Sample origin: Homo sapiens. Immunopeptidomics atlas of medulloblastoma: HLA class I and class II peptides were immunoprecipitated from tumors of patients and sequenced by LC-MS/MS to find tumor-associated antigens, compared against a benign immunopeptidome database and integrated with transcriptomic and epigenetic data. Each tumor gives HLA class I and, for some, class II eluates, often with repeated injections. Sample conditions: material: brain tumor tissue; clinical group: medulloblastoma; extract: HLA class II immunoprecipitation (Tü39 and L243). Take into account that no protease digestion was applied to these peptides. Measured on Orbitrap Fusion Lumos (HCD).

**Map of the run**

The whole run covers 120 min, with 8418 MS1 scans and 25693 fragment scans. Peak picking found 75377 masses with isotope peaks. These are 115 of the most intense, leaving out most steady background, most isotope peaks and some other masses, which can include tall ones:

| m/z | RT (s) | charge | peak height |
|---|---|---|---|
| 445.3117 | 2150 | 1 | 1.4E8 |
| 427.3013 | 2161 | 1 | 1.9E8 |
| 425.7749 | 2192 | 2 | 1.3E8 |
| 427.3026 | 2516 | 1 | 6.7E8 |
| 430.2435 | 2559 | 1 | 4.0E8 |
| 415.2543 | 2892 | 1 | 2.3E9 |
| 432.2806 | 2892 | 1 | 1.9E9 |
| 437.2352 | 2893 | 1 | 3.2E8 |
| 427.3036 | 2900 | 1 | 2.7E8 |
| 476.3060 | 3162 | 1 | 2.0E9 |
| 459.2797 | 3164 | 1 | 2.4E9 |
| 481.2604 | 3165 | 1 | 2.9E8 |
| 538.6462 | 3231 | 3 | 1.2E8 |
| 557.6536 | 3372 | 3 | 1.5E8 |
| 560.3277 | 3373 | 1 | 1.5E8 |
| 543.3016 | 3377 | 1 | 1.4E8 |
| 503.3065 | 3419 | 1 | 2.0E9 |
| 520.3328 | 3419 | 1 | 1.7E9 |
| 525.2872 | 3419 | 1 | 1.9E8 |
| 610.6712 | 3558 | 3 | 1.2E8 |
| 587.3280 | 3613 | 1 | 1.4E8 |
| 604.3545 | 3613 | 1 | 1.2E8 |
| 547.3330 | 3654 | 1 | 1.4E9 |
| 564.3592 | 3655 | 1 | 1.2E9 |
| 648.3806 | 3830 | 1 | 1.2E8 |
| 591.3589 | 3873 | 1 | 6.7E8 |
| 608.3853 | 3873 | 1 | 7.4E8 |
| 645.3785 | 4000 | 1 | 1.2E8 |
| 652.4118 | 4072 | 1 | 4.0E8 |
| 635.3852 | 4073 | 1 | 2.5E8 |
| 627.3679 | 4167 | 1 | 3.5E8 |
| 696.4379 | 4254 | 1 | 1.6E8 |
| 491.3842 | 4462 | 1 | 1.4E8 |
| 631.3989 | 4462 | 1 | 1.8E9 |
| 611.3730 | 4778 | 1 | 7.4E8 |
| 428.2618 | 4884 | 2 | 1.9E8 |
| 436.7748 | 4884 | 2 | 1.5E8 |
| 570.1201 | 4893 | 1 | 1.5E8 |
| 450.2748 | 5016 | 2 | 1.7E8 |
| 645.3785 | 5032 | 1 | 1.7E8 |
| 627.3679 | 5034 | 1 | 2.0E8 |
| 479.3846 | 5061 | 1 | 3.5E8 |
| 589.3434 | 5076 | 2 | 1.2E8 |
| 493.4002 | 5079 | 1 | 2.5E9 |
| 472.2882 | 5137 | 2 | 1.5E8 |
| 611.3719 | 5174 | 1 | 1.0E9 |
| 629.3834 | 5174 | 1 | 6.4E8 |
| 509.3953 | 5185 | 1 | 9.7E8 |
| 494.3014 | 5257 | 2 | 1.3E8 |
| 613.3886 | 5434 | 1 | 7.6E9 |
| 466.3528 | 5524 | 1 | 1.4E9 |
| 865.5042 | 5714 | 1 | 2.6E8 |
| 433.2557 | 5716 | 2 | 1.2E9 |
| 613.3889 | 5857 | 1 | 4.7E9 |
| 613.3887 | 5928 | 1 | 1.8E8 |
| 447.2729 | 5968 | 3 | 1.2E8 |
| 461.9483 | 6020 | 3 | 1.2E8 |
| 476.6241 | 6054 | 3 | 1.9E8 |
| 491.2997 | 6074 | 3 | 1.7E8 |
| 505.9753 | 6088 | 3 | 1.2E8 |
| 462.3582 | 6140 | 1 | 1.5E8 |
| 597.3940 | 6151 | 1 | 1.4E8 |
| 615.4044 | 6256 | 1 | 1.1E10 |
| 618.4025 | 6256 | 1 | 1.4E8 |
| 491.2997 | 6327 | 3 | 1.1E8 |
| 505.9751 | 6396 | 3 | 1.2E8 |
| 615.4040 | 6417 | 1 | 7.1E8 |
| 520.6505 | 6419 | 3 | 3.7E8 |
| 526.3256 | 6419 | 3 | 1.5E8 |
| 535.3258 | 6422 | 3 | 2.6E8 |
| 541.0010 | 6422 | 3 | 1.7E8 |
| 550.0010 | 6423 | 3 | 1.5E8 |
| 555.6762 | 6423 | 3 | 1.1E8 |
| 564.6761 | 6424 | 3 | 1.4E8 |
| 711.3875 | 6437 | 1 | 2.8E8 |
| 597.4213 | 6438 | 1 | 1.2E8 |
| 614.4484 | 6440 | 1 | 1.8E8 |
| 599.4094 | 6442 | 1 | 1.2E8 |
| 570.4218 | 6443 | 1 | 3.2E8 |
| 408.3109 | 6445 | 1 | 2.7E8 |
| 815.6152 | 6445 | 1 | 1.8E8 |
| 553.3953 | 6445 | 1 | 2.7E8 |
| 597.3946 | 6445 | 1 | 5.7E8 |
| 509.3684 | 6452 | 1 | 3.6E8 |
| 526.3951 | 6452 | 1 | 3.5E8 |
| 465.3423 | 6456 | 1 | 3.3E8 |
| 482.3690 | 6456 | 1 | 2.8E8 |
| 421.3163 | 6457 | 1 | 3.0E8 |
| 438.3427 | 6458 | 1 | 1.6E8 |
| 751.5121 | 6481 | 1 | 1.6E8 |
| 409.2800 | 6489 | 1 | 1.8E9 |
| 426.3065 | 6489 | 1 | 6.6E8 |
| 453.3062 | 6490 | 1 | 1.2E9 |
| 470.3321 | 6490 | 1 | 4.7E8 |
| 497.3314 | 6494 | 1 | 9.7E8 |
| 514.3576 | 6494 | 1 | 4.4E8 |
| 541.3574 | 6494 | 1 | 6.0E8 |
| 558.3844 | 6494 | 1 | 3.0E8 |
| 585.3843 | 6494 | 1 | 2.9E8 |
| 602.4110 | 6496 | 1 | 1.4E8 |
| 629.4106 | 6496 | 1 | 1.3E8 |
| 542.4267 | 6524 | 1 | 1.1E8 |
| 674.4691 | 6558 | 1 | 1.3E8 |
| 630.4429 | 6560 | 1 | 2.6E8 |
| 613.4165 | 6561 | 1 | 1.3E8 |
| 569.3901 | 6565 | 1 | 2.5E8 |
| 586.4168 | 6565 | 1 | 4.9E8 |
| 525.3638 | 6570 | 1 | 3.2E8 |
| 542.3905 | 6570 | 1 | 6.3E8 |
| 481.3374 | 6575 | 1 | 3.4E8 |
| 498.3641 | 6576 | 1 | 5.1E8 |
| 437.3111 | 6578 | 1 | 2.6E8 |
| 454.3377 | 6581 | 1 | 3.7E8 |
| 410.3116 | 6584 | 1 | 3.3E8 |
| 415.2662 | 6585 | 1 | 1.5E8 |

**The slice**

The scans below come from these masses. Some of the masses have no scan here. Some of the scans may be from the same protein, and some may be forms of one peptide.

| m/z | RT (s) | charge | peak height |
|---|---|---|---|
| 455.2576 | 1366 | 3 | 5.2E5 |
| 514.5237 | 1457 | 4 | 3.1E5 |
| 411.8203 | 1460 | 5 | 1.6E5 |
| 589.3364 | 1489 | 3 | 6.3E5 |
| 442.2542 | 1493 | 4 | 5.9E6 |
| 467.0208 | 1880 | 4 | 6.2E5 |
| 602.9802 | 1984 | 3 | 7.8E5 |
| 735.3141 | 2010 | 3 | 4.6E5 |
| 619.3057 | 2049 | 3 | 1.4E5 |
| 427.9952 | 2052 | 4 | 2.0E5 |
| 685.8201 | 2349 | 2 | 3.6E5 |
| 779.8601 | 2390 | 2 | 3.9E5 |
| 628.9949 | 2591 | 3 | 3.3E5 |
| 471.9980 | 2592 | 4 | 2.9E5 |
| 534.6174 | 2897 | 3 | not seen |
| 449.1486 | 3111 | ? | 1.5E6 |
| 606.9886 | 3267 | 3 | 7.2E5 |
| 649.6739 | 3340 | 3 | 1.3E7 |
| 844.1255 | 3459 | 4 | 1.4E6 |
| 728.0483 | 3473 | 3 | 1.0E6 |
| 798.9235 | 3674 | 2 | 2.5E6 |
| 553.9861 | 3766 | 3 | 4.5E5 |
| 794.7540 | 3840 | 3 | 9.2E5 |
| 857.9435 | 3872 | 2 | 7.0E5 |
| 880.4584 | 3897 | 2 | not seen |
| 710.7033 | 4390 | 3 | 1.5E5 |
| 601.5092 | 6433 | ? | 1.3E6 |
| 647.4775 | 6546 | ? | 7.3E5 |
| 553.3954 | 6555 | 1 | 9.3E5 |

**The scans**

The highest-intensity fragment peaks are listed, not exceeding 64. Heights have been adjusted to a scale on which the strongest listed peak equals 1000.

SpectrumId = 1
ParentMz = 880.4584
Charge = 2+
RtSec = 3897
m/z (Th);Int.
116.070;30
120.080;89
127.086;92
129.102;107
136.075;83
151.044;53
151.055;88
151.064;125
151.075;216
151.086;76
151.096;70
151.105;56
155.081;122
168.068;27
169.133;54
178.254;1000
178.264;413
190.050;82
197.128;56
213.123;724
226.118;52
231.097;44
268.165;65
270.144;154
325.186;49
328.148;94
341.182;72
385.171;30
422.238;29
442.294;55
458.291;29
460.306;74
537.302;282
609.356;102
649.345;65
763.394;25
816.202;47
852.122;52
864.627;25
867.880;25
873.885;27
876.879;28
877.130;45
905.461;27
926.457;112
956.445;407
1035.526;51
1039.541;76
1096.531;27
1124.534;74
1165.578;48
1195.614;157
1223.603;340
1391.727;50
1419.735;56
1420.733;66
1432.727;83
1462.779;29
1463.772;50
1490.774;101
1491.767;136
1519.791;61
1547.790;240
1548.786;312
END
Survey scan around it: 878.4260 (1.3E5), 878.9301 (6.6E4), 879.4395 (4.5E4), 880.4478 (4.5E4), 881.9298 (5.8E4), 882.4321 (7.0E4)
Interpreted peaks: 116.070 (y1); 213.123 (y2); 270.144 (y3); 341.182 (y4); 537.302 (y6); 956.445 (b8); 1124.534 (b10); 1223.603 (b11); 1419.735 (b13); 1490.774 (b14); 1547.790 (b15); 1195.614 (a11); 1391.727 (a13); 1519.791 (a15); 226.118 (int AGP); 268.165 (int PAV); 325.186 (int PVAG); 422.238 (int PVAGP); 120.080 (imm(F)); 136.075 (imm(Y)); 1420.733 (b13 iso1); 1491.767 (b14 iso1); 1548.786 (b15 iso1)
Match: YSSIRSFDPAVPVAGPP
Chance of being right: 90%
Could also be: none found
Protein: Receptor-type tyrosine-protein phosphatase kappa (PTPRK, Q15262)

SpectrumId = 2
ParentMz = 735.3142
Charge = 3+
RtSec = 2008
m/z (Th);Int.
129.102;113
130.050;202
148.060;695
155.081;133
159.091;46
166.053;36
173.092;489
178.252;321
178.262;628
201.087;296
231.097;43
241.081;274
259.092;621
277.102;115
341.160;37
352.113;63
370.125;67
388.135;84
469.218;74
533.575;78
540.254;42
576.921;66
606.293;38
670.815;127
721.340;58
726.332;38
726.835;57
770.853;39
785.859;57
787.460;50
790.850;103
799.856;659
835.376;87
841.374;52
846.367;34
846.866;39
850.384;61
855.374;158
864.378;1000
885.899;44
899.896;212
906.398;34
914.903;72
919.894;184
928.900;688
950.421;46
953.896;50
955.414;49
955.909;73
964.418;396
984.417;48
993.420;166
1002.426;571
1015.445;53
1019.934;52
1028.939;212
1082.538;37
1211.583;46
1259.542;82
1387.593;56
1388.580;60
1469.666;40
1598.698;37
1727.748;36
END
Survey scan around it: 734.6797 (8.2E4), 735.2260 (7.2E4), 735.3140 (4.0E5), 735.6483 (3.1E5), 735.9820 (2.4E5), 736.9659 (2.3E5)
Interpreted peaks: 148.060 (y1); 155.081 (b2); 341.160 (b3); 469.218 (b4); 540.254 (b5); 1082.538 (b9); 1211.583 (b10); 606.293 (b10^2+); 670.815 (b11^2+); 1469.666 (b12); 1598.698 (b13); 799.856 (b13^2+); 1727.748 (b14); 864.378 (b14^2+); 928.900 (b15^2+); 993.420 (b16^2+); 1028.939 (b17^2+); 130.050 (y1-H2O); 201.087 (y2-H2O); 726.332 (b12-H2O^2+); 790.850 (b13-H2O^2+); 855.374 (b14-H2O^2+); 919.894 (b15-H2O^2+); 984.417 (b16-H2O^2+); 1019.934 (b17-H2O^2+); 231.097 (int EE-CO); 241.081 (int EE-H2O); 259.092 (int EE); 370.125 (int EEE-H2O); 388.135 (int EEE); 159.091 (imm(W)); 726.835 (b12-H2O^2+ iso1)
Match: PGWQAKREEEEEEEEEAE
Chance of being right: 99%
Could also be: none found
Protein: Chromogranin-A (CHGA, P10645)

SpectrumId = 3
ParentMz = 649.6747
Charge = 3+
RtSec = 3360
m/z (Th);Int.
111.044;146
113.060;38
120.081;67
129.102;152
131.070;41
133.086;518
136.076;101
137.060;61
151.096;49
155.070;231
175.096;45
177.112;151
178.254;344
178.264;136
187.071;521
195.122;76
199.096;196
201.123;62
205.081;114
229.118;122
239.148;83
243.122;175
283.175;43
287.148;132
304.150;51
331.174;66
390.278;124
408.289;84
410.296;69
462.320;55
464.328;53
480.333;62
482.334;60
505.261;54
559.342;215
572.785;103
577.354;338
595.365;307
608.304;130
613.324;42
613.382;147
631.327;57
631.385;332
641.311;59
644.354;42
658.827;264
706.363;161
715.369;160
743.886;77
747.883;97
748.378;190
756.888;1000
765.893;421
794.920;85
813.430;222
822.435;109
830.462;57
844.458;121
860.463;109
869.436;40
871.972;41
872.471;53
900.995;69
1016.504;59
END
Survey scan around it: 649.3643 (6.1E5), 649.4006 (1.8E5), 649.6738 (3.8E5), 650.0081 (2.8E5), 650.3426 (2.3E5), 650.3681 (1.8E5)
Interpreted peaks: 205.081 (y2); 304.150 (y3); 869.436 (b7); 1016.504 (b8); 572.785 (b9^2+); 608.304 (b10^2+); 658.827 (b11^2+); 715.369 (b12^2+); 765.893 (b13^2+); 822.435 (b14^2+); 871.972 (b15^2+); 187.071 (y2-H2O); 706.363 (b12-H2O^2+); 756.888 (b13-H2O^2+); 813.430 (b14-H2O^2+); 120.081 (imm(F)); 136.076 (imm(Y)); 872.471 (b15^2+ iso1)
Match: QINRYGHFQATITIVEG
Chance of being right: 99%
Could also be: none found
Protein: Transmembrane glycoprotein NMB (GPNMB, Q14956)

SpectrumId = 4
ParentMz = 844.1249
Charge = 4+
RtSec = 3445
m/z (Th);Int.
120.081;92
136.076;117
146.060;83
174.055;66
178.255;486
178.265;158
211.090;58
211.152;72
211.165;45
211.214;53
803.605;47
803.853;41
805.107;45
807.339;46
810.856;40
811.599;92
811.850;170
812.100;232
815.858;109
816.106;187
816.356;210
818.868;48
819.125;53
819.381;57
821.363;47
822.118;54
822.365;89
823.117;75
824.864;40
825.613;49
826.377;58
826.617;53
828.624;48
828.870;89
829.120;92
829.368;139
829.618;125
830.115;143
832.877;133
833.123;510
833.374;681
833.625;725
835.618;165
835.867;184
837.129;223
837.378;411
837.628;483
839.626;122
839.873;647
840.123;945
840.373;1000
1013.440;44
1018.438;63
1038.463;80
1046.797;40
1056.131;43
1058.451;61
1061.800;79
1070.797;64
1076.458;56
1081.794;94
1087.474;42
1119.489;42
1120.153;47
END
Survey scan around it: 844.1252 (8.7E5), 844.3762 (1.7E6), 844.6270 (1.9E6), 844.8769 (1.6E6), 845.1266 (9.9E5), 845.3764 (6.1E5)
Interpreted peaks: no ion series assigned
Match: no confident match

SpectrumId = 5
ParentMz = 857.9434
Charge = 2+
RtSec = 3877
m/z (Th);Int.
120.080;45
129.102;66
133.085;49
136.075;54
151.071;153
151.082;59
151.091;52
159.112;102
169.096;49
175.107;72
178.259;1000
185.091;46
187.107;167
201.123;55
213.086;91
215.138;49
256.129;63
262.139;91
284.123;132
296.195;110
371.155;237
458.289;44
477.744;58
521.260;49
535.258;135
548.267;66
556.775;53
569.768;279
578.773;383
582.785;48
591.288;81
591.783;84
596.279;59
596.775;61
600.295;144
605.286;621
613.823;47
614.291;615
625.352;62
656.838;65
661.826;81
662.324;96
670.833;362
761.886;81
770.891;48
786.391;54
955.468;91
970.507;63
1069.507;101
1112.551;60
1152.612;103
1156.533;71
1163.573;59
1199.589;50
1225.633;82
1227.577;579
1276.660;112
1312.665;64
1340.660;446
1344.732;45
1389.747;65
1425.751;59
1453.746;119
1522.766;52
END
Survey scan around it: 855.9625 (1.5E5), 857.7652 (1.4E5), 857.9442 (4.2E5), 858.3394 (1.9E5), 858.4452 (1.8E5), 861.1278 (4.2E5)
Interpreted peaks: 175.107 (y2); 262.139 (y3); 1344.732 (y13); 213.086 (b2); 284.123 (b3); 371.155 (b4); 955.468 (b9); 1069.507 (b10); 535.258 (b10^2+); 1156.533 (b11); 578.773 (b11^2+); 1227.577 (b12); 614.291 (b12^2+); 1340.660 (b13); 670.833 (b13^2+); 1453.746 (b14); 770.891 (b15^2+); 569.768 (b11-H2O^2+); 1163.573 (b12-CH4SO); 605.286 (b12-H2O^2+); 1276.660 (b13-CH4SO); 661.826 (b13-H2O^2+); 662.324 (b13-NH3^2+); 1389.747 (b14-CH4SO); 1522.766 (b15-H2O); 761.886 (b15-H2O^2+); 185.091 (a2); 256.129 (a3); 1199.589 (a12); 1312.665 (a13); 1425.751 (a14); 159.112 (int SV-CO); 169.096 (int PA); 187.107 (int SV); 201.123 (int IS)
Match: DPASPLRM(ox)ANSALISVG
Chance of being right: 99%
Could also be: none found
Protein: Transmembrane glycoprotein NMB (GPNMB, Q14956)

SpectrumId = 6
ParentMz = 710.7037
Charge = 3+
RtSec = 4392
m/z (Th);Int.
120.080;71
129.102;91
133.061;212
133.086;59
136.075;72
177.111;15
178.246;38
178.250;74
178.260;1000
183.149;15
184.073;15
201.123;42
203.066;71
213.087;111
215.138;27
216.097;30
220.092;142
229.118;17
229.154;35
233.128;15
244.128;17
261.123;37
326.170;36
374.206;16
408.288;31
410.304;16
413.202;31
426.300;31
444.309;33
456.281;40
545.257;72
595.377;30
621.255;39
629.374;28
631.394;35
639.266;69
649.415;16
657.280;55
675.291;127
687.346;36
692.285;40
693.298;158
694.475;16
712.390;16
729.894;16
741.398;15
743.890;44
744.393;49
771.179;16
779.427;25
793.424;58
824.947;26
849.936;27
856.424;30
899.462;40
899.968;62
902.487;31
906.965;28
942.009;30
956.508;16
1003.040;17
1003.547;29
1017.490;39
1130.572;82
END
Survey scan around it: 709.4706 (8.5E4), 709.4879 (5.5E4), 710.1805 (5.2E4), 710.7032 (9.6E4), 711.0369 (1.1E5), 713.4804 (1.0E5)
Interpreted peaks: 133.061 (y1); 220.092 (y2); 545.257 (y5); 261.123 (b2); 374.206 (b3); 1017.490 (b8); 1130.572 (b9); 687.346 (b11^2+); 743.890 (b12^2+); 793.424 (b13^2+); 899.462 (b15^2+); 203.066 (y2-NH3); 233.128 (a2); 326.170 (int PDL); 413.202 (int PDLS); 456.281 (int VIKD); 136.075 (imm(Y)); 744.393 (b12^2+ iso1); 899.968 (b15^2+ iso1)
Match: YPLPHM(ox)YVIKDLVPDLSN
Chance of being right: 99%
Could also be: none found
Protein: Succinate dehydrogenase [ubiquinone] iron-sulfur subunit, mitochondrial (SDHB, P21912)

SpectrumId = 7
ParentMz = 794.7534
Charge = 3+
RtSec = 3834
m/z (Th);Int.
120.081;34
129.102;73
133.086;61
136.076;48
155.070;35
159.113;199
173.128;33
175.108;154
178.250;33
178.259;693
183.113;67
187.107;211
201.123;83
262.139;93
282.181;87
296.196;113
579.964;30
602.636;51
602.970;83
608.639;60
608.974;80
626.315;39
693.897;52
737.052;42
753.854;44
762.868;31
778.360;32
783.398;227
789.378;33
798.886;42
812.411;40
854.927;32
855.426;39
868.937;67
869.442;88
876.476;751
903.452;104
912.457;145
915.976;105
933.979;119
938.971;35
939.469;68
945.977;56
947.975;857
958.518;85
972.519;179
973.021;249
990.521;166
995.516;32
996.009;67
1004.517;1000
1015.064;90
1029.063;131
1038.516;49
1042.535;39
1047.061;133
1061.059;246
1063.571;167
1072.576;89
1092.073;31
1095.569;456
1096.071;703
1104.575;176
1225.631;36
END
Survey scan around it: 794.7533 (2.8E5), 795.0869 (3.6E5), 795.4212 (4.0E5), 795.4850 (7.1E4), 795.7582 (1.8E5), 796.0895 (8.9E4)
Against scan 5, this peptide measures about 667.37 Da heavier. The peaks in common include that scan's y2 and y3. Moved by the same mass, divided by the ion's charge: scan 5's b4 to 1038.516 (b10 here), b10^2+ to 868.937 (b16^2+ here), b11^2+ to 912.457 (b17^2+ here), b12^2+ to 947.975 (b18^2+ here), b13^2+ to 1004.517 (b19^2+ here).
Interpreted peaks: 175.108 (y2); 262.139 (y3); 201.123 (b2); 783.398 (b7); 1038.516 (b10); 868.937 (b16^2+); 912.457 (b17^2+); 947.975 (b18^2+); 1004.517 (b19^2+); 1061.059 (b20^2+); 1104.575 (b21^2+); 183.113 (b2-H2O); 282.181 (b3-H2O); 903.452 (b17-H2O^2+); 938.971 (b18-H2O^2+); 939.469 (b18-NH3^2+); 995.516 (b19-H2O^2+); 996.009 (b19-NH3^2+); 1095.569 (b21-H2O^2+); 1096.071 (b21-NH3^2+); 173.128 (a2); 159.113 (int SV-CO); 187.107 (int SV); 869.442 (b16^2+ iso1)
Match: ISVPDRDPASPLRM(ox)ANSALISVG
Chance of being right: 90%
Could also be: none found
Protein: Transmembrane glycoprotein NMB (GPNMB, Q14956)

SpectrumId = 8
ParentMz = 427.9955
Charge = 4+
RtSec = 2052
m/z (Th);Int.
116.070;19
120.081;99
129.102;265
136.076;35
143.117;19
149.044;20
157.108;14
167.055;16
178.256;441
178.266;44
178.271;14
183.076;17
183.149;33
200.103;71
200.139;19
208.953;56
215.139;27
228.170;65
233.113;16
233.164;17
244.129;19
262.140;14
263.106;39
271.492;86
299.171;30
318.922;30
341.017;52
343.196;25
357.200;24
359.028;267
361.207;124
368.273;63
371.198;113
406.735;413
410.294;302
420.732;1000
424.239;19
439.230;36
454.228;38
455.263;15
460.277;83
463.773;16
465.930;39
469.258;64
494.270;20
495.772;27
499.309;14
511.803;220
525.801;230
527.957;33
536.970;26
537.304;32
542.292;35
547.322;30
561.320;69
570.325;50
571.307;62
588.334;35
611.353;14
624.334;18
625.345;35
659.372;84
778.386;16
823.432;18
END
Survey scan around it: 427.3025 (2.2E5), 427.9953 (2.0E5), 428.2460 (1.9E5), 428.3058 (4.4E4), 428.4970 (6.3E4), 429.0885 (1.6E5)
Interpreted peaks: 233.113 (y2); 361.207 (y3); 460.277 (y4); 588.334 (y5); 659.372 (y6); 371.198 (b6^2+); 420.732 (b7^2+); 469.258 (b8^2+); 525.801 (b9^2+); 561.320 (b10^2+); 625.345 (b11^2+); 343.196 (y3-H2O); 570.325 (y5-H2O); 571.307 (y5-NH3); 823.432 (b7-NH3); 299.171 (int AQV); 136.076 (imm(Y))
Match: RHGRAYVPIAQVKDV
Chance of being right: 99%
Could also be: none found
Protein: Transmembrane glycoprotein NMB (GPNMB, Q14956)

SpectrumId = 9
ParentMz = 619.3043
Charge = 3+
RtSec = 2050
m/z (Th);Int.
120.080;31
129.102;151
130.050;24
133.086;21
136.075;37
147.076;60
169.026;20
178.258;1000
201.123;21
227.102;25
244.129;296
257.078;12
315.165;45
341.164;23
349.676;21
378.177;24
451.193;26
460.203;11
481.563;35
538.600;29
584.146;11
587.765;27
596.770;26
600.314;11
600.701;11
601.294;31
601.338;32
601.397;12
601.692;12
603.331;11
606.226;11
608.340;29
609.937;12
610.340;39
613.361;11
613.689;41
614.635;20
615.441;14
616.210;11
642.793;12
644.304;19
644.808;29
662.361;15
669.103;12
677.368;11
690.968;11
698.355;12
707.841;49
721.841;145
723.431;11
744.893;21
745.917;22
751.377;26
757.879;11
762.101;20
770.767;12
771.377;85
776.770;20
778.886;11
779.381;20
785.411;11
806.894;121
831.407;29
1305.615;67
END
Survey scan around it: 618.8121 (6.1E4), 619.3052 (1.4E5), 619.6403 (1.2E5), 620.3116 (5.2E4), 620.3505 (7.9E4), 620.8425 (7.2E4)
Interpreted peaks: 147.076 (y1); 244.129 (y2); 315.165 (y3); 460.203 (b8^2+); 596.770 (b11^2+); 1305.615 (b12); 721.841 (b13^2+); 771.377 (b14^2+); 806.894 (b15^2+); 130.050 (y1-NH3); 227.102 (y2-NH3); 451.193 (b8-H2O^2+); 587.765 (b11-H2O^2+); 644.304 (b12-H2O^2+); 644.808 (b12-H2O^2+ iso1)
Match: (pyro)-QEQGHRAEATTLHVAPQ
Chance of being right: 90%
Could also be: none found
Protein: Complement component C8 gamma chain (C8G, P07360)

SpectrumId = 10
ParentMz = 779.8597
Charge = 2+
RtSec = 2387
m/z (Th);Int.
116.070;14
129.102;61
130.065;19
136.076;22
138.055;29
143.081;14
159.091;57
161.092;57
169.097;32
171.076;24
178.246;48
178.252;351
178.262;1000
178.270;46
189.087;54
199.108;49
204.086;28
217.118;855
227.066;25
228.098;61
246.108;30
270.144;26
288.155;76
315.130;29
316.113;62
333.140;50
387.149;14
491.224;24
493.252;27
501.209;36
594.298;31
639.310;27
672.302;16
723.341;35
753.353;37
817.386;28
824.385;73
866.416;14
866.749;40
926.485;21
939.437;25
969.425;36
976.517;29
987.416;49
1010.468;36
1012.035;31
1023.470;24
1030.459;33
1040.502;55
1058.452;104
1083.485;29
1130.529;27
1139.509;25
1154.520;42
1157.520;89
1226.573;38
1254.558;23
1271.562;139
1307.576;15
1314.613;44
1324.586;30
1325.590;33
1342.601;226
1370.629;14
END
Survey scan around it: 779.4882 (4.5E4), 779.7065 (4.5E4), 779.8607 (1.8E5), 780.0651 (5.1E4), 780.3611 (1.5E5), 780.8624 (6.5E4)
Interpreted peaks: 217.118 (y2); 288.155 (y3); 1040.502 (y10); 1226.573 (y11); 1370.629 (y13); 189.087 (b2); 246.108 (b3); 333.140 (b4); 987.416 (b9); 1058.452 (b10); 1157.520 (b11); 1271.562 (b12); 1342.601 (b13); 199.108 (y2-H2O); 270.144 (y3-H2O); 1023.470 (y10-NH3); 171.076 (b2-H2O); 228.098 (b3-H2O); 315.130 (b4-H2O); 501.209 (b5-H2O); 1139.509 (b11-H2O); 1324.586 (b13-H2O); 161.092 (a2); 1030.459 (a10); 1314.613 (a13); 169.097 (int AP); 159.091 (imm(W)); 1325.590 (b13-H2O iso1)
Match: TSGSWTETHAVNAPT
Chance of being right: 99%
Could also be: none found
Protein: Receptor-type tyrosine-protein phosphatase kappa (PTPRK, Q15262)

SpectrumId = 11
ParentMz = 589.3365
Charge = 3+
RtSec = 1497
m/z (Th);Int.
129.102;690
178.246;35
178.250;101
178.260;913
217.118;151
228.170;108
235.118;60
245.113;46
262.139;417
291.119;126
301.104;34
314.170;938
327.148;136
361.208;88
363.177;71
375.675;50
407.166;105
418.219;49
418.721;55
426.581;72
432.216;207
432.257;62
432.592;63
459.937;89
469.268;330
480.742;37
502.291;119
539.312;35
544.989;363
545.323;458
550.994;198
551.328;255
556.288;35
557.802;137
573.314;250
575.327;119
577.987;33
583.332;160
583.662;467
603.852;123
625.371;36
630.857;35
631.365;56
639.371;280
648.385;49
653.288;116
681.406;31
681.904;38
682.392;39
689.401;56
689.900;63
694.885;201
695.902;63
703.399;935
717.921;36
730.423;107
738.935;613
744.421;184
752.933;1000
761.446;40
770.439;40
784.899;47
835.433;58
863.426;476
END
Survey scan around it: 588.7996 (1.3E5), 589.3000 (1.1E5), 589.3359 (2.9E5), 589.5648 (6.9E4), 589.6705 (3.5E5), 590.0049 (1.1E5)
Interpreted peaks: 262.139 (y2); 361.208 (y3); 770.439 (y7); 603.852 (b10^2+); 639.371 (b11^2+); 703.399 (b12^2+); 752.933 (b13^2+); 245.113 (y2-NH3); 432.257 (b3-H2O); 630.857 (b11-NH3^2+); 694.885 (b12-NH3^2+); 744.421 (b13-NH3^2+); 583.332 (precursor-H2O^3+); 583.662 (precursor-NH3^3+)
Match: RRHGRAYVPIAQVKD
Chance of being right: 90%
Could also be: none found
Protein: Transmembrane glycoprotein NMB (GPNMB, Q14956)

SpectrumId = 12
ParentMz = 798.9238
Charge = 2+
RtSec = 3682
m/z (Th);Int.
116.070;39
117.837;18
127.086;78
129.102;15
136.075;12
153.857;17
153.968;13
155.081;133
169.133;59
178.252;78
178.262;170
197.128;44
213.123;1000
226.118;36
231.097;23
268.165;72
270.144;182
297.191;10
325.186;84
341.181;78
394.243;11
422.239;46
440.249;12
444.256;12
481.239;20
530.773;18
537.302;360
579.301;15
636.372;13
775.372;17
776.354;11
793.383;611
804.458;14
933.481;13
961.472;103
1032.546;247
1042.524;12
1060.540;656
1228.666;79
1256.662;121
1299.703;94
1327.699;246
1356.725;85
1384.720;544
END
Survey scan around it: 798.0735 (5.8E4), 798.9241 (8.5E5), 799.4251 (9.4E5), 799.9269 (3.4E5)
Relative to scan 1, this peptide measures about 163.07 Da lighter. The peaks in common include scan 1's y1, y2, y3, y4 and y6. Shifted by that mass: that scan's b8 to 793.383 (b7 here), b10 to 961.472 (b9 here), b11 to 1060.540 (b10 here), b13 to 1256.662 (b12 here), b14 to 1327.699 (b13 here).
Interpreted peaks: 116.070 (y1); 213.123 (y2); 270.144 (y3); 341.181 (y4); 440.249 (y5); 537.302 (y6); 636.372 (y7); 804.458 (y9); 444.256 (b4); 793.383 (b7); 961.472 (b9); 481.239 (b9^2+); 1060.540 (b10); 530.773 (b10^2+); 579.301 (b11^2+); 1256.662 (b12); 1327.699 (b13); 1384.720 (b14); 775.372 (b7-H2O); 776.354 (b7-NH3); 1042.524 (b10-H2O); 933.481 (a9); 1032.546 (a10); 1228.666 (a12); 1299.703 (a13); 1356.725 (a14); 127.086 (int GP-CO); 155.081 (int GP); 169.133 (int VP-CO); 197.128 (int VP); 226.118 (int AGP); 268.165 (int PAV); 325.186 (int PVAG); 422.239 (int PVAGP)
Match: SSIRSFDPAVPVAGPP
Chance of being right: 99%
Could also be: none found
Protein: Receptor-type tyrosine-protein phosphatase kappa (PTPRK, Q15262)

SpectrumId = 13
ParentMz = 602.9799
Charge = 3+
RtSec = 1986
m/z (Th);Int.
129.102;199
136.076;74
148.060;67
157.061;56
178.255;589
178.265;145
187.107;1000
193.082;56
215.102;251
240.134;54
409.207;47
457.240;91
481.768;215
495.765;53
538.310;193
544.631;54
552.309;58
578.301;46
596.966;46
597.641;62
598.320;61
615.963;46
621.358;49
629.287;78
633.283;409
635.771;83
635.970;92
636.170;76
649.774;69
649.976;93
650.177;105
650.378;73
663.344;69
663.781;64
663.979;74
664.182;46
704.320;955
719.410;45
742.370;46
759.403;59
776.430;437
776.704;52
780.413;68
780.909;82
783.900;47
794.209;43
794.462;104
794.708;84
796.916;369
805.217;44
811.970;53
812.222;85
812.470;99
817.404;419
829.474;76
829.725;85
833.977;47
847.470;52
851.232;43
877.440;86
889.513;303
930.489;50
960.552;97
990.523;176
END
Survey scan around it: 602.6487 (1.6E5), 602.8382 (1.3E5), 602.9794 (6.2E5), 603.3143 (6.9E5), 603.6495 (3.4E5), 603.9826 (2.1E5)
Interpreted peaks: 633.283 (y7); 704.320 (y8); 817.404 (y9); 409.207 (y9^2+); 930.489 (y10); 796.916 (y16^2+); 215.102 (b2); 457.240 (b5); 877.440 (b8); 990.523 (b9); 495.765 (b9^2+); 552.309 (b10^2+); 759.403 (y15-H2O^2+); 187.107 (a2); 136.076 (imm(Y))
Match: DVGGKKEYLIAGKAEGDG
Chance of being right: 90%
Could also be: none found
Protein: Metalloproteinase inhibitor 2 (TIMP2, P16035)

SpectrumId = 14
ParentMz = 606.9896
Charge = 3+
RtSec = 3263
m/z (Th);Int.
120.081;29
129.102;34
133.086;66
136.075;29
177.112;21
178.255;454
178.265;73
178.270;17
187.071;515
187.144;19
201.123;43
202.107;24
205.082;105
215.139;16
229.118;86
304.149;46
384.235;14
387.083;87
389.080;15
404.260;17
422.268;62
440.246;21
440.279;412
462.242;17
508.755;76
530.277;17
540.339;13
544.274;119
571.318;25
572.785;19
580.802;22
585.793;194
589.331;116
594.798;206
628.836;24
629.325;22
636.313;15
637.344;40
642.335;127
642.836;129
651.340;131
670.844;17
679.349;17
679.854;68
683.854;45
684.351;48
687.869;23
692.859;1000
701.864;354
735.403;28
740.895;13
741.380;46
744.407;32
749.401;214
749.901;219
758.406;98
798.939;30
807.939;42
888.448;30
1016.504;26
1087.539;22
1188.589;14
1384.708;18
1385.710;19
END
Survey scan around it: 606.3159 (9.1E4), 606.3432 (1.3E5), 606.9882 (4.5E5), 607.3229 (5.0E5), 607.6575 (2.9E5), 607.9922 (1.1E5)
Compared with scan 3, the neutral mass is about 128.06 Da lighter. Shared peaks include scan 3's y2 and y3. Moved by the same mass, divided by the ion's charge: scan 3's b7 to 741.380 (b6 here), b8 to 888.448 (b7 here), b9^2+ to 508.755 (b8^2+ here), b10^2+ to 544.274 (b9^2+ here), b11^2+ to 594.798 (b10^2+ here).
Interpreted peaks: 205.082 (y2); 304.149 (y3); 384.235 (b3); 741.380 (b6); 888.448 (b7); 1016.504 (b8); 508.755 (b8^2+); 1087.539 (b9); 544.274 (b9^2+); 1188.589 (b10); 594.798 (b10^2+); 651.340 (b11^2+); 701.864 (b12^2+); 758.406 (b13^2+); 807.939 (b14^2+); 187.071 (y2-H2O); 530.277 (b4-NH3); 585.793 (b10-H2O^2+); 642.335 (b11-H2O^2+); 1384.708 (b12-H2O); 692.859 (b12-H2O^2+); 749.401 (b13-H2O^2+); 798.939 (b14-H2O^2+); 187.144 (int TI-CO); 201.123 (int VE-CO); 215.139 (int TI); 229.118 (int VE); 120.081 (imm(F)); 136.075 (imm(Y)); 642.836 (b11-H2O^2+ iso1); 749.901 (b13-H2O^2+ iso1); 1385.710 (b12-H2O iso1)
Match: INRYGHFQATITIVEG
Chance of being right: 99%
Could also be: none found
Protein: Transmembrane glycoprotein NMB (GPNMB, Q14956)

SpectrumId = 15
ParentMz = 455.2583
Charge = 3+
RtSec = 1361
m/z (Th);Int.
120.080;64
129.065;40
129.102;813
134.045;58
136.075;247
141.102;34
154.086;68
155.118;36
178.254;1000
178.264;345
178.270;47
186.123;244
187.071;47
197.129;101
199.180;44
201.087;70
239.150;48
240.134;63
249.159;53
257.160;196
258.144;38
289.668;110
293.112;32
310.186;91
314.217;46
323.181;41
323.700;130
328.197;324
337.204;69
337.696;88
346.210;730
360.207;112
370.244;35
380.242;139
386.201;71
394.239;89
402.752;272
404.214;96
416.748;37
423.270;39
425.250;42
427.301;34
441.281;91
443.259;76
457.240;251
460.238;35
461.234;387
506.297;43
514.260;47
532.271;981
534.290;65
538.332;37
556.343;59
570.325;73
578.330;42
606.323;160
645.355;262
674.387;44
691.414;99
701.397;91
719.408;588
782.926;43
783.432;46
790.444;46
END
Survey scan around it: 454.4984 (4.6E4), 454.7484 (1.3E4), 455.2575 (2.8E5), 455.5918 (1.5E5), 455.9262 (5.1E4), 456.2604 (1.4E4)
Interpreted peaks: 404.214 (y4); 461.234 (y5); 532.271 (y6); 645.355 (y7); 323.181 (y7^2+); 186.123 (b2); 314.217 (b3); 443.259 (b4); 606.323 (b5); 719.408 (b6); 360.207 (b6^2+); 416.748 (b7^2+); 187.071 (y2-H2O); 386.201 (y4-H2O); 514.260 (y6-H2O); 425.250 (b4-H2O); 701.397 (b6-H2O); 578.330 (a5); 691.414 (a6); 257.160 (int AGK); 328.197 (int AGKA); 370.244 (int IAGK); 534.290 (int KEYL); 136.075 (imm(Y))
Match: GKKEYLIAGKAEG
Chance of being right: 99%
Could also be: none found
Protein: Metalloproteinase inhibitor 2 (TIMP2, P16035)

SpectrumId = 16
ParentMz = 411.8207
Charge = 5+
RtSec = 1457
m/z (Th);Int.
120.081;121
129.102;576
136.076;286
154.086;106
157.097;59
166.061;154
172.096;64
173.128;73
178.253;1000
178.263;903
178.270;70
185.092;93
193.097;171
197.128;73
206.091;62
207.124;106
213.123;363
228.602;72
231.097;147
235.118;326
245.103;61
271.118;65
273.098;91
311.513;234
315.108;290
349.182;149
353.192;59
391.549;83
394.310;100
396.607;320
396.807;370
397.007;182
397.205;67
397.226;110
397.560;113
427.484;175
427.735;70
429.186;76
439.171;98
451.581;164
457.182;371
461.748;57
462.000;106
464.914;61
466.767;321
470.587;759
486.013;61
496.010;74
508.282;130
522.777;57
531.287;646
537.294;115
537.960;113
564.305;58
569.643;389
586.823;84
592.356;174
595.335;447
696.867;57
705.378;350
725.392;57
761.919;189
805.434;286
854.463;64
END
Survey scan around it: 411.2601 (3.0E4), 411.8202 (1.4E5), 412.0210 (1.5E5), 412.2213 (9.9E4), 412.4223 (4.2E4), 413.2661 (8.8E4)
Interpreted peaks: 349.182 (y3); 466.767 (y8^2+); 311.513 (y8^3+); 531.287 (y9^2+); 595.335 (y10^2+); 397.226 (y10^3+); 451.581 (y11^3+); 705.378 (y12^2+); 470.587 (y12^3+); 761.919 (y13^2+); 508.282 (y13^3+); 805.434 (y14^2+); 537.294 (y14^3+); 696.867 (b12^2+); 464.914 (b12^3+); 522.777 (y9-NH3^2+); 586.823 (y10-NH3^2+); 429.186 (b4-NH3); 136.076 (imm(Y)); 397.560 (y10^3+ iso1)
Match: NPHPSLGYKEIRKGESRS
Chance of being right: 99%
Could also be: none found
Protein: Chromogranin-A (CHGA, P10645)

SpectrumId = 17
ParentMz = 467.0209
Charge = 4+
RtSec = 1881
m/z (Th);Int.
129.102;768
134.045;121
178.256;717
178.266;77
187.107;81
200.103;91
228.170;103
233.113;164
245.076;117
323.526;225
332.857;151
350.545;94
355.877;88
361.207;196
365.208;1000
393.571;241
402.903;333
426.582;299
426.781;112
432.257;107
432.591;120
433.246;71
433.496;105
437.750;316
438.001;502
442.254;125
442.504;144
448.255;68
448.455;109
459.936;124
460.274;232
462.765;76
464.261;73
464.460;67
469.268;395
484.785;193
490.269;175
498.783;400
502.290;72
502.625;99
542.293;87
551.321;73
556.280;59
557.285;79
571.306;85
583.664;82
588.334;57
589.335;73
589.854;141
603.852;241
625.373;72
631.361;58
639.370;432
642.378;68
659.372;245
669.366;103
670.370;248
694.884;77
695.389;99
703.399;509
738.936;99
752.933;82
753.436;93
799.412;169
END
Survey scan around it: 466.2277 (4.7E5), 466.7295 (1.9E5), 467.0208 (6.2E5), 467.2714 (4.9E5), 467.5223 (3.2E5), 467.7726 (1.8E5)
Relative to scan 11, the neutral mass is about 99.07 Da heavier. Recurring here: that scan's b10^2+, b11^2+, b12^2+ and b13^2+. Shifted by that mass: that scan's y2 to 361.207 (y3 here), y3 to 460.274 (y4 here).
Interpreted peaks: 233.113 (y2); 361.207 (y3); 460.274 (y4); 588.334 (y5); 659.372 (y6); 498.783 (b8^2+); 332.857 (b8^3+); 365.208 (b9^3+); 603.852 (b10^2+); 402.903 (b10^3+); 639.370 (b11^2+); 426.582 (b11^3+); 703.399 (b12^2+); 469.268 (b12^3+); 752.933 (b13^2+); 502.290 (b13^3+); 571.306 (y5-NH3); 432.257 (b3-H2O); 694.884 (b12-NH3^2+); 462.765 (precursor-NH3^4+); 200.103 (int AQ); 228.170 (int VK); 502.625 (b13^3+ iso1); 695.389 (b12-NH3^2+ iso1); 753.436 (b13^2+ iso1)
Match: RRHGRAYVPIAQVKDV
Chance of being right: 99%
Could also be: none found
Protein: Transmembrane glycoprotein NMB (GPNMB, Q14956)

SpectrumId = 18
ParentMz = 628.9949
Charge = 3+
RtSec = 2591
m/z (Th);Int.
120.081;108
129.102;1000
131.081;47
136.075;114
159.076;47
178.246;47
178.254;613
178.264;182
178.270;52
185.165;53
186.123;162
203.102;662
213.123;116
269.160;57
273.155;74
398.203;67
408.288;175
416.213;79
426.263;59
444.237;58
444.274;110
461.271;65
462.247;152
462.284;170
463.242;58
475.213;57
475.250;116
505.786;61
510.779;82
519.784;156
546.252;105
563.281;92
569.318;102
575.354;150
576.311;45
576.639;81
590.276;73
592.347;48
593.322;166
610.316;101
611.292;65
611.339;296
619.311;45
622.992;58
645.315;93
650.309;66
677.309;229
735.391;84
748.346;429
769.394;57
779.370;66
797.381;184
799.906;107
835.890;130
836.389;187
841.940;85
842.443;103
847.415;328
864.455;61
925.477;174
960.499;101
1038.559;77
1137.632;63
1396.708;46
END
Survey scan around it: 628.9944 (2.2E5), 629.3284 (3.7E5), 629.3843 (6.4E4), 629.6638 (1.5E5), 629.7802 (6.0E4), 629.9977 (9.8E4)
Interpreted peaks: 203.102 (y2); 475.250 (y5); 590.276 (y6); 677.309 (y7); 748.346 (y8); 847.415 (y9); 960.499 (y10); 735.391 (y14^2+); 799.906 (y15^2+); 159.076 (b2); 416.213 (b4); 563.281 (b5); 650.309 (b6); 797.381 (b7); 925.477 (b8); 463.242 (b8^2+); 1038.559 (b9); 519.784 (b9^2+); 1137.632 (b10); 569.318 (b10^2+); 841.940 (b16^2+); 269.160 (b3-H2O); 398.203 (b4-H2O); 546.252 (b5-NH3); 779.370 (b7-H2O); 510.779 (b9-H2O^2+); 131.081 (a2); 622.992 (precursor-H2O^3+); 186.123 (int GK); 273.155 (int SGK); 120.081 (imm(F)); 842.443 (b16^2+ iso1)
Match: GTKEFSFKIVASDSGKPS
Chance of being right: 99%
Could also be: none found
Protein: Protocadherin-9 (PCDH9, Q9HC56)

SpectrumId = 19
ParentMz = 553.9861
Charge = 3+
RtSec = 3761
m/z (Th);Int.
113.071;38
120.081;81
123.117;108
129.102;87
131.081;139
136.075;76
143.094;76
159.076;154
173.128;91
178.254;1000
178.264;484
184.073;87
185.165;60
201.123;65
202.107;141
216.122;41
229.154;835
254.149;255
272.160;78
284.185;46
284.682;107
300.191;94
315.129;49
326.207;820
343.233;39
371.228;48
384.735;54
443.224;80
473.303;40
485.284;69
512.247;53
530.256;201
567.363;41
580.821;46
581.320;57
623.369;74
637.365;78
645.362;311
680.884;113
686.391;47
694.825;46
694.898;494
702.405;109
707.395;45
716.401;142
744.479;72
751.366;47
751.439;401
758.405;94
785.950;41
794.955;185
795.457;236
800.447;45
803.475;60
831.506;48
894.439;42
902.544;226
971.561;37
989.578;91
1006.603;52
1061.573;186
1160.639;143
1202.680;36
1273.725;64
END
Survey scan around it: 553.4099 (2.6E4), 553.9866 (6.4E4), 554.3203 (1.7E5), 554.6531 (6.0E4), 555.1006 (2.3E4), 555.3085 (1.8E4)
Interpreted peaks: 229.154 (y2); 300.191 (y3); 758.405 (y8); 645.362 (y12^2+); 694.898 (y13^2+); 751.439 (y14^2+); 794.955 (y15^2+); 159.076 (b2); 272.160 (b3); 371.228 (b4); 803.475 (b7); 902.544 (b8); 989.578 (b9); 623.369 (b12^2+); 680.884 (b13^2+); 716.401 (b14^2+); 785.950 (y15-H2O^2+); 254.149 (b3-H2O); 971.561 (b9-H2O); 707.395 (b14-H2O^2+); 131.081 (a2); 343.233 (a4); 173.128 (int SL-CO); 201.123 (int SL); 315.129 (int AGDA); 136.075 (imm(Y)); 795.457 (y15^2+ iso1)
Match: ASLVYRLVSKAGDAPL
Chance of being right: 99%
Could also be: none found
Protein: Protocadherin-9 (PCDH9, Q9HC56)

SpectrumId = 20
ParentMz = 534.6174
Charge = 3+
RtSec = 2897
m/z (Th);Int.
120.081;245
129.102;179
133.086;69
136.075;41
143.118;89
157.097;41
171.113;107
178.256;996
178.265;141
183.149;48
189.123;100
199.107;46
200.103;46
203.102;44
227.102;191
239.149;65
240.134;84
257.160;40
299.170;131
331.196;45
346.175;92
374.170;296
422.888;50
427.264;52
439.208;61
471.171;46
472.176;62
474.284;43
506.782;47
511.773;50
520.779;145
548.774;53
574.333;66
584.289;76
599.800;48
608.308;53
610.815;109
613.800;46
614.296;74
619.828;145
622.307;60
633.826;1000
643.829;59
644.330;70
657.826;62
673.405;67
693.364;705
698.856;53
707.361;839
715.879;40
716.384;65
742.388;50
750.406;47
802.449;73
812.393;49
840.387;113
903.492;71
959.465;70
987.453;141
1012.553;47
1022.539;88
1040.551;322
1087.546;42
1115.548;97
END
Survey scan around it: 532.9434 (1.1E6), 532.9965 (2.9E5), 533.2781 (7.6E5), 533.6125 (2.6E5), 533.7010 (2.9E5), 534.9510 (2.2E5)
Interpreted peaks: 189.123 (y2); 171.113 (b2); 299.170 (b3); 427.264 (b4); 574.333 (b5); 673.405 (b6); 802.449 (b7); 903.492 (b8); 1040.551 (b9); 520.779 (b9^2+); 633.826 (b11^2+); 707.361 (b12^2+); 643.829 (y11-NH3^2+); 1022.539 (b9-H2O); 511.773 (b9-H2O^2+); 143.118 (a2); 1012.553 (a9); 199.107 (int PE-CO); 200.103 (int AQ); 227.102 (int PE); 257.160 (int QK); 374.170 (int PEF); 120.081 (imm(F)); 644.330 (y11-NH3^2+ iso1)
Match: VAQKFVETHPEFIG
Chance of being right: 99%
Could also be: none found
Protein: Adenosine deaminase 2 (ADA2, Q9NZK5)

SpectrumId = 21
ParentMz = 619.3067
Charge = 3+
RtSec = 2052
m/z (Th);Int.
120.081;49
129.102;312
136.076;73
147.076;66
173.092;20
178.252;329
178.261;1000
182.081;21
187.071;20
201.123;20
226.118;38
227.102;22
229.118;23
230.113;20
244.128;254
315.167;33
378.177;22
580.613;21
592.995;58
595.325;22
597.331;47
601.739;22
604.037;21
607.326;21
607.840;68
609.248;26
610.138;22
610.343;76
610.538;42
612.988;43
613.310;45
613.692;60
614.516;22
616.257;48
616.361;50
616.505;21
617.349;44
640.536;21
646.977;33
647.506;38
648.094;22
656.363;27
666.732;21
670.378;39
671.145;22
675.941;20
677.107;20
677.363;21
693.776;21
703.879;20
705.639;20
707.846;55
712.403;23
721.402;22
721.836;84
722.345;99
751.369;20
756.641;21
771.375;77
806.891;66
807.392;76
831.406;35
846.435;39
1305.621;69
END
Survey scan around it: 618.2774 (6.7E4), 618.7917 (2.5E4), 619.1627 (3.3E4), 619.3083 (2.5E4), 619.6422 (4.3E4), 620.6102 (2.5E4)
Same precursor as scan 9 and at about the same time. The peaks in common include scan 9's b12, b13^2+, b14^2+, b15^2+, y1, y2 and y3.
Interpreted peaks: 147.076 (y1); 244.128 (y2); 315.167 (y3); 1305.621 (b12); 721.836 (b13^2+); 771.375 (b14^2+); 806.891 (b15^2+); 226.118 (y2-H2O); 227.102 (y2-NH3); 807.392 (b15^2+ iso1)
Match: (pyro)-QEQGHRAEATTLHVAPQ
Chance of being right: 90%
Could also be: none found
Protein: Complement component C8 gamma chain (C8G, P07360)

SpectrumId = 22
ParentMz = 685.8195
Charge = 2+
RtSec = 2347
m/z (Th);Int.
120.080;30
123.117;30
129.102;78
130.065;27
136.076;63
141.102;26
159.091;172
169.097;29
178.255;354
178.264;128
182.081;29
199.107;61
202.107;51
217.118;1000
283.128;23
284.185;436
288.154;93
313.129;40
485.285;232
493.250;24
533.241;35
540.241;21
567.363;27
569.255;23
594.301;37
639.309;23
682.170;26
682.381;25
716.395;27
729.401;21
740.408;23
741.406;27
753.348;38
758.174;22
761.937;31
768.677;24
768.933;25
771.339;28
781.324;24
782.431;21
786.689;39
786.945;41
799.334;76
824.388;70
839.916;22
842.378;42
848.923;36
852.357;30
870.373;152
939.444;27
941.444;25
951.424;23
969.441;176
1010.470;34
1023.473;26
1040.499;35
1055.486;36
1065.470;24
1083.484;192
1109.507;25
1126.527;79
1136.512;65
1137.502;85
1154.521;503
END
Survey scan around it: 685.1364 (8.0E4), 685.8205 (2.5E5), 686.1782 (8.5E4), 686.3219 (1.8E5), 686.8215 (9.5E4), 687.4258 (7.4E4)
Compared with scan 10, this peptide measures about 188.08 Da lighter. Recurring here: that scan's y2, y3 and y10. Shifted by that mass: scan 10's b9 to 799.334 (b7 here), b10 to 870.373 (b8 here), b11 to 969.441 (b9 here), b12 to 1083.484 (b10 here), b13 to 1154.521 (b11 here).
Interpreted peaks: 217.118 (y2); 288.154 (y3); 939.444 (y9); 1040.499 (y10); 799.334 (b7); 870.373 (b8); 969.441 (b9); 1083.484 (b10); 1154.521 (b11); 199.107 (y2-H2O); 1023.473 (y10-NH3); 313.129 (b3-H2O); 781.324 (b7-H2O); 852.357 (b8-H2O); 951.424 (b9-H2O); 1065.470 (b10-H2O); 533.241 (b10-H2O^2+); 1136.512 (b11-H2O); 1137.502 (b11-NH3); 569.255 (b11-NH3^2+); 771.339 (a7); 842.378 (a8); 941.444 (a9); 1055.486 (a10); 1126.527 (a11); 141.102 (int AP-CO); 169.097 (int AP); 159.091 (imm(W))
Match: GSWTETHAVNAPT
Chance of being right: 98%
Could also be: none found
Protein: Receptor-type tyrosine-protein phosphatase kappa (PTPRK, Q15262)

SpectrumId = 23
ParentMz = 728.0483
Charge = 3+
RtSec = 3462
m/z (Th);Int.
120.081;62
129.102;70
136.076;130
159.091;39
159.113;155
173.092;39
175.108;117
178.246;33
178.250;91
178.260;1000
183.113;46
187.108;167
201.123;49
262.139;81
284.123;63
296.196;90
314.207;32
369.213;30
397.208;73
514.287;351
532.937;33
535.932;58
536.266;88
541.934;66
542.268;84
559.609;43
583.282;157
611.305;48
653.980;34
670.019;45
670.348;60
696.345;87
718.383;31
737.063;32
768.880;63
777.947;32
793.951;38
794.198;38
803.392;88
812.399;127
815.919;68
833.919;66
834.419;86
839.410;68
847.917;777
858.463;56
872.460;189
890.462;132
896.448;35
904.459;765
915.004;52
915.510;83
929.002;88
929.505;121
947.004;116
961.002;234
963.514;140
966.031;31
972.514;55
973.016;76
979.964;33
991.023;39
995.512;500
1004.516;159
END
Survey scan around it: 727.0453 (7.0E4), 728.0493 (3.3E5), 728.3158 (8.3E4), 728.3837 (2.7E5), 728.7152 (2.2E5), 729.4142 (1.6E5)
Against scan 7, this peptide measures about 200.12 Da lighter. The peaks in common include scan 7's y2 and y3. Moved by the same mass, divided by the ion's charge: scan 7's b7 to 583.282 (b5 here), b16^2+ to 768.880 (b14^2+ here), b17^2+ to 812.399 (b15^2+ here), b18^2+ to 847.917 (b16^2+ here), b19^2+ to 904.459 (b17^2+ here).
Interpreted peaks: 175.108 (y2); 262.139 (y3); 583.282 (b5); 768.880 (b14^2+); 812.399 (b15^2+); 847.917 (b16^2+); 904.459 (b17^2+); 961.002 (b18^2+); 1004.516 (b19^2+); 803.392 (b15-H2O^2+); 839.410 (b16-NH3^2+); 995.512 (b19-H2O^2+); 284.123 (int DPA); 296.196 (int LIS-H2O); 314.207 (int LIS); 369.213 (int ASPL)
Match: VPDRDPASPLRM(ox)ANSALISVG
Chance of being right: 90%
Could also be: none found
Protein: Transmembrane glycoprotein NMB (GPNMB, Q14956)

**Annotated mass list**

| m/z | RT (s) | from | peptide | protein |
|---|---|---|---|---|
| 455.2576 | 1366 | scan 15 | GKKEYLIAGKAEG | TIMP2 |
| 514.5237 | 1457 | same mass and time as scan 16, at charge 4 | NPHPSLGYKEIRKGESRS | CHGA |
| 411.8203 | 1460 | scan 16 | NPHPSLGYKEIRKGESRS | CHGA |
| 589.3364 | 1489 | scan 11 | RRHGRAYVPIAQVKD | GPNMB |
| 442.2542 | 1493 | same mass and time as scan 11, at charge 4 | RRHGRAYVPIAQVKD | GPNMB |
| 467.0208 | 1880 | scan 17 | RRHGRAYVPIAQVKDV | GPNMB |
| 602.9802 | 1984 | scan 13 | DVGGKKEYLIAGKAEGDG | TIMP2 |
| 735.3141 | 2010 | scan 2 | PGWQAKREEEEEEEEEAE | CHGA |
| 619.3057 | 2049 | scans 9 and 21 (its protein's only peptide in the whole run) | (pyro)-QEQGHRAEATTLHVAPQ | C8G (rests on one peptide) |
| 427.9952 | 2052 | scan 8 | RHGRAYVPIAQVKDV | GPNMB |
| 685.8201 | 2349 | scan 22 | GSWTETHAVNAPT | PTPRK |
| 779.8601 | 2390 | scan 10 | TSGSWTETHAVNAPT | PTPRK |
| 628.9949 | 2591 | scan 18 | GTKEFSFKIVASDSGKPS | PCDH9 |
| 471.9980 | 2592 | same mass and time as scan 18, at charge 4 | GTKEFSFKIVASDSGKPS | PCDH9 |
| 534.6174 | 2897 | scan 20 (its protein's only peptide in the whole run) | VAQKFVETHPEFIG | ADA2 (rests on one peptide) |
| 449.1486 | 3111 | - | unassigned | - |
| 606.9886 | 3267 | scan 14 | INRYGHFQATITIVEG | GPNMB |
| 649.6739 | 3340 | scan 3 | QINRYGHFQATITIVEG | GPNMB |
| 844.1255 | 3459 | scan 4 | unassigned | - |
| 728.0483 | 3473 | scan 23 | VPDRDPASPLRM(ox)ANSALISVG | GPNMB |
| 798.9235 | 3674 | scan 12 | SSIRSFDPAVPVAGPP | PTPRK |
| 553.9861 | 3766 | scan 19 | ASLVYRLVSKAGDAPL | PCDH9 |
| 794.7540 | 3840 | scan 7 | ISVPDRDPASPLRM(ox)ANSALISVG | GPNMB |
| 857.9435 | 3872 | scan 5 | DPASPLRM(ox)ANSALISVG | GPNMB |
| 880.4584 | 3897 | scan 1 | YSSIRSFDPAVPVAGPP | PTPRK |
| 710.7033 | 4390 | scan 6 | YPLPHM(ox)YVIKDLVPDLSN | SDHB |
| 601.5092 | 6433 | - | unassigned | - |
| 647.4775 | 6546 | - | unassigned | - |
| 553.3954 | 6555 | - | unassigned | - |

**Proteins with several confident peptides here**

- Scans 1, 10, 12 and 22: 4 peptides of Receptor-type tyrosine-protein phosphatase kappa (PTPRK, Q15262). These scans cover residues 333-347 and 528-544 of its 1439 residues.
- Scans 2 and 16: 2 peptides of Chromogranin-A (CHGA, P10645). These scans cover residues 221-238 and 255-272 of its 457 residues.
- Scans 3, 5, 7, 8, 11, 14, 17 and 23: 8 peptides of Transmembrane glycoprotein NMB (GPNMB, Q14956). These scans cover residues 214-229, 370-386 and 483-505 of its 572 residues.
- Scans 13 and 15: 2 peptides of Metalloproteinase inhibitor 2 (TIMP2, P16035). These scans cover residues 103-120 of its 220 residues.
- Scans 18 and 19: 2 peptides of Protocadherin-9 (PCDH9, Q9HC56). These scans cover residues 60-75 and 431-448 of its 1237 residues.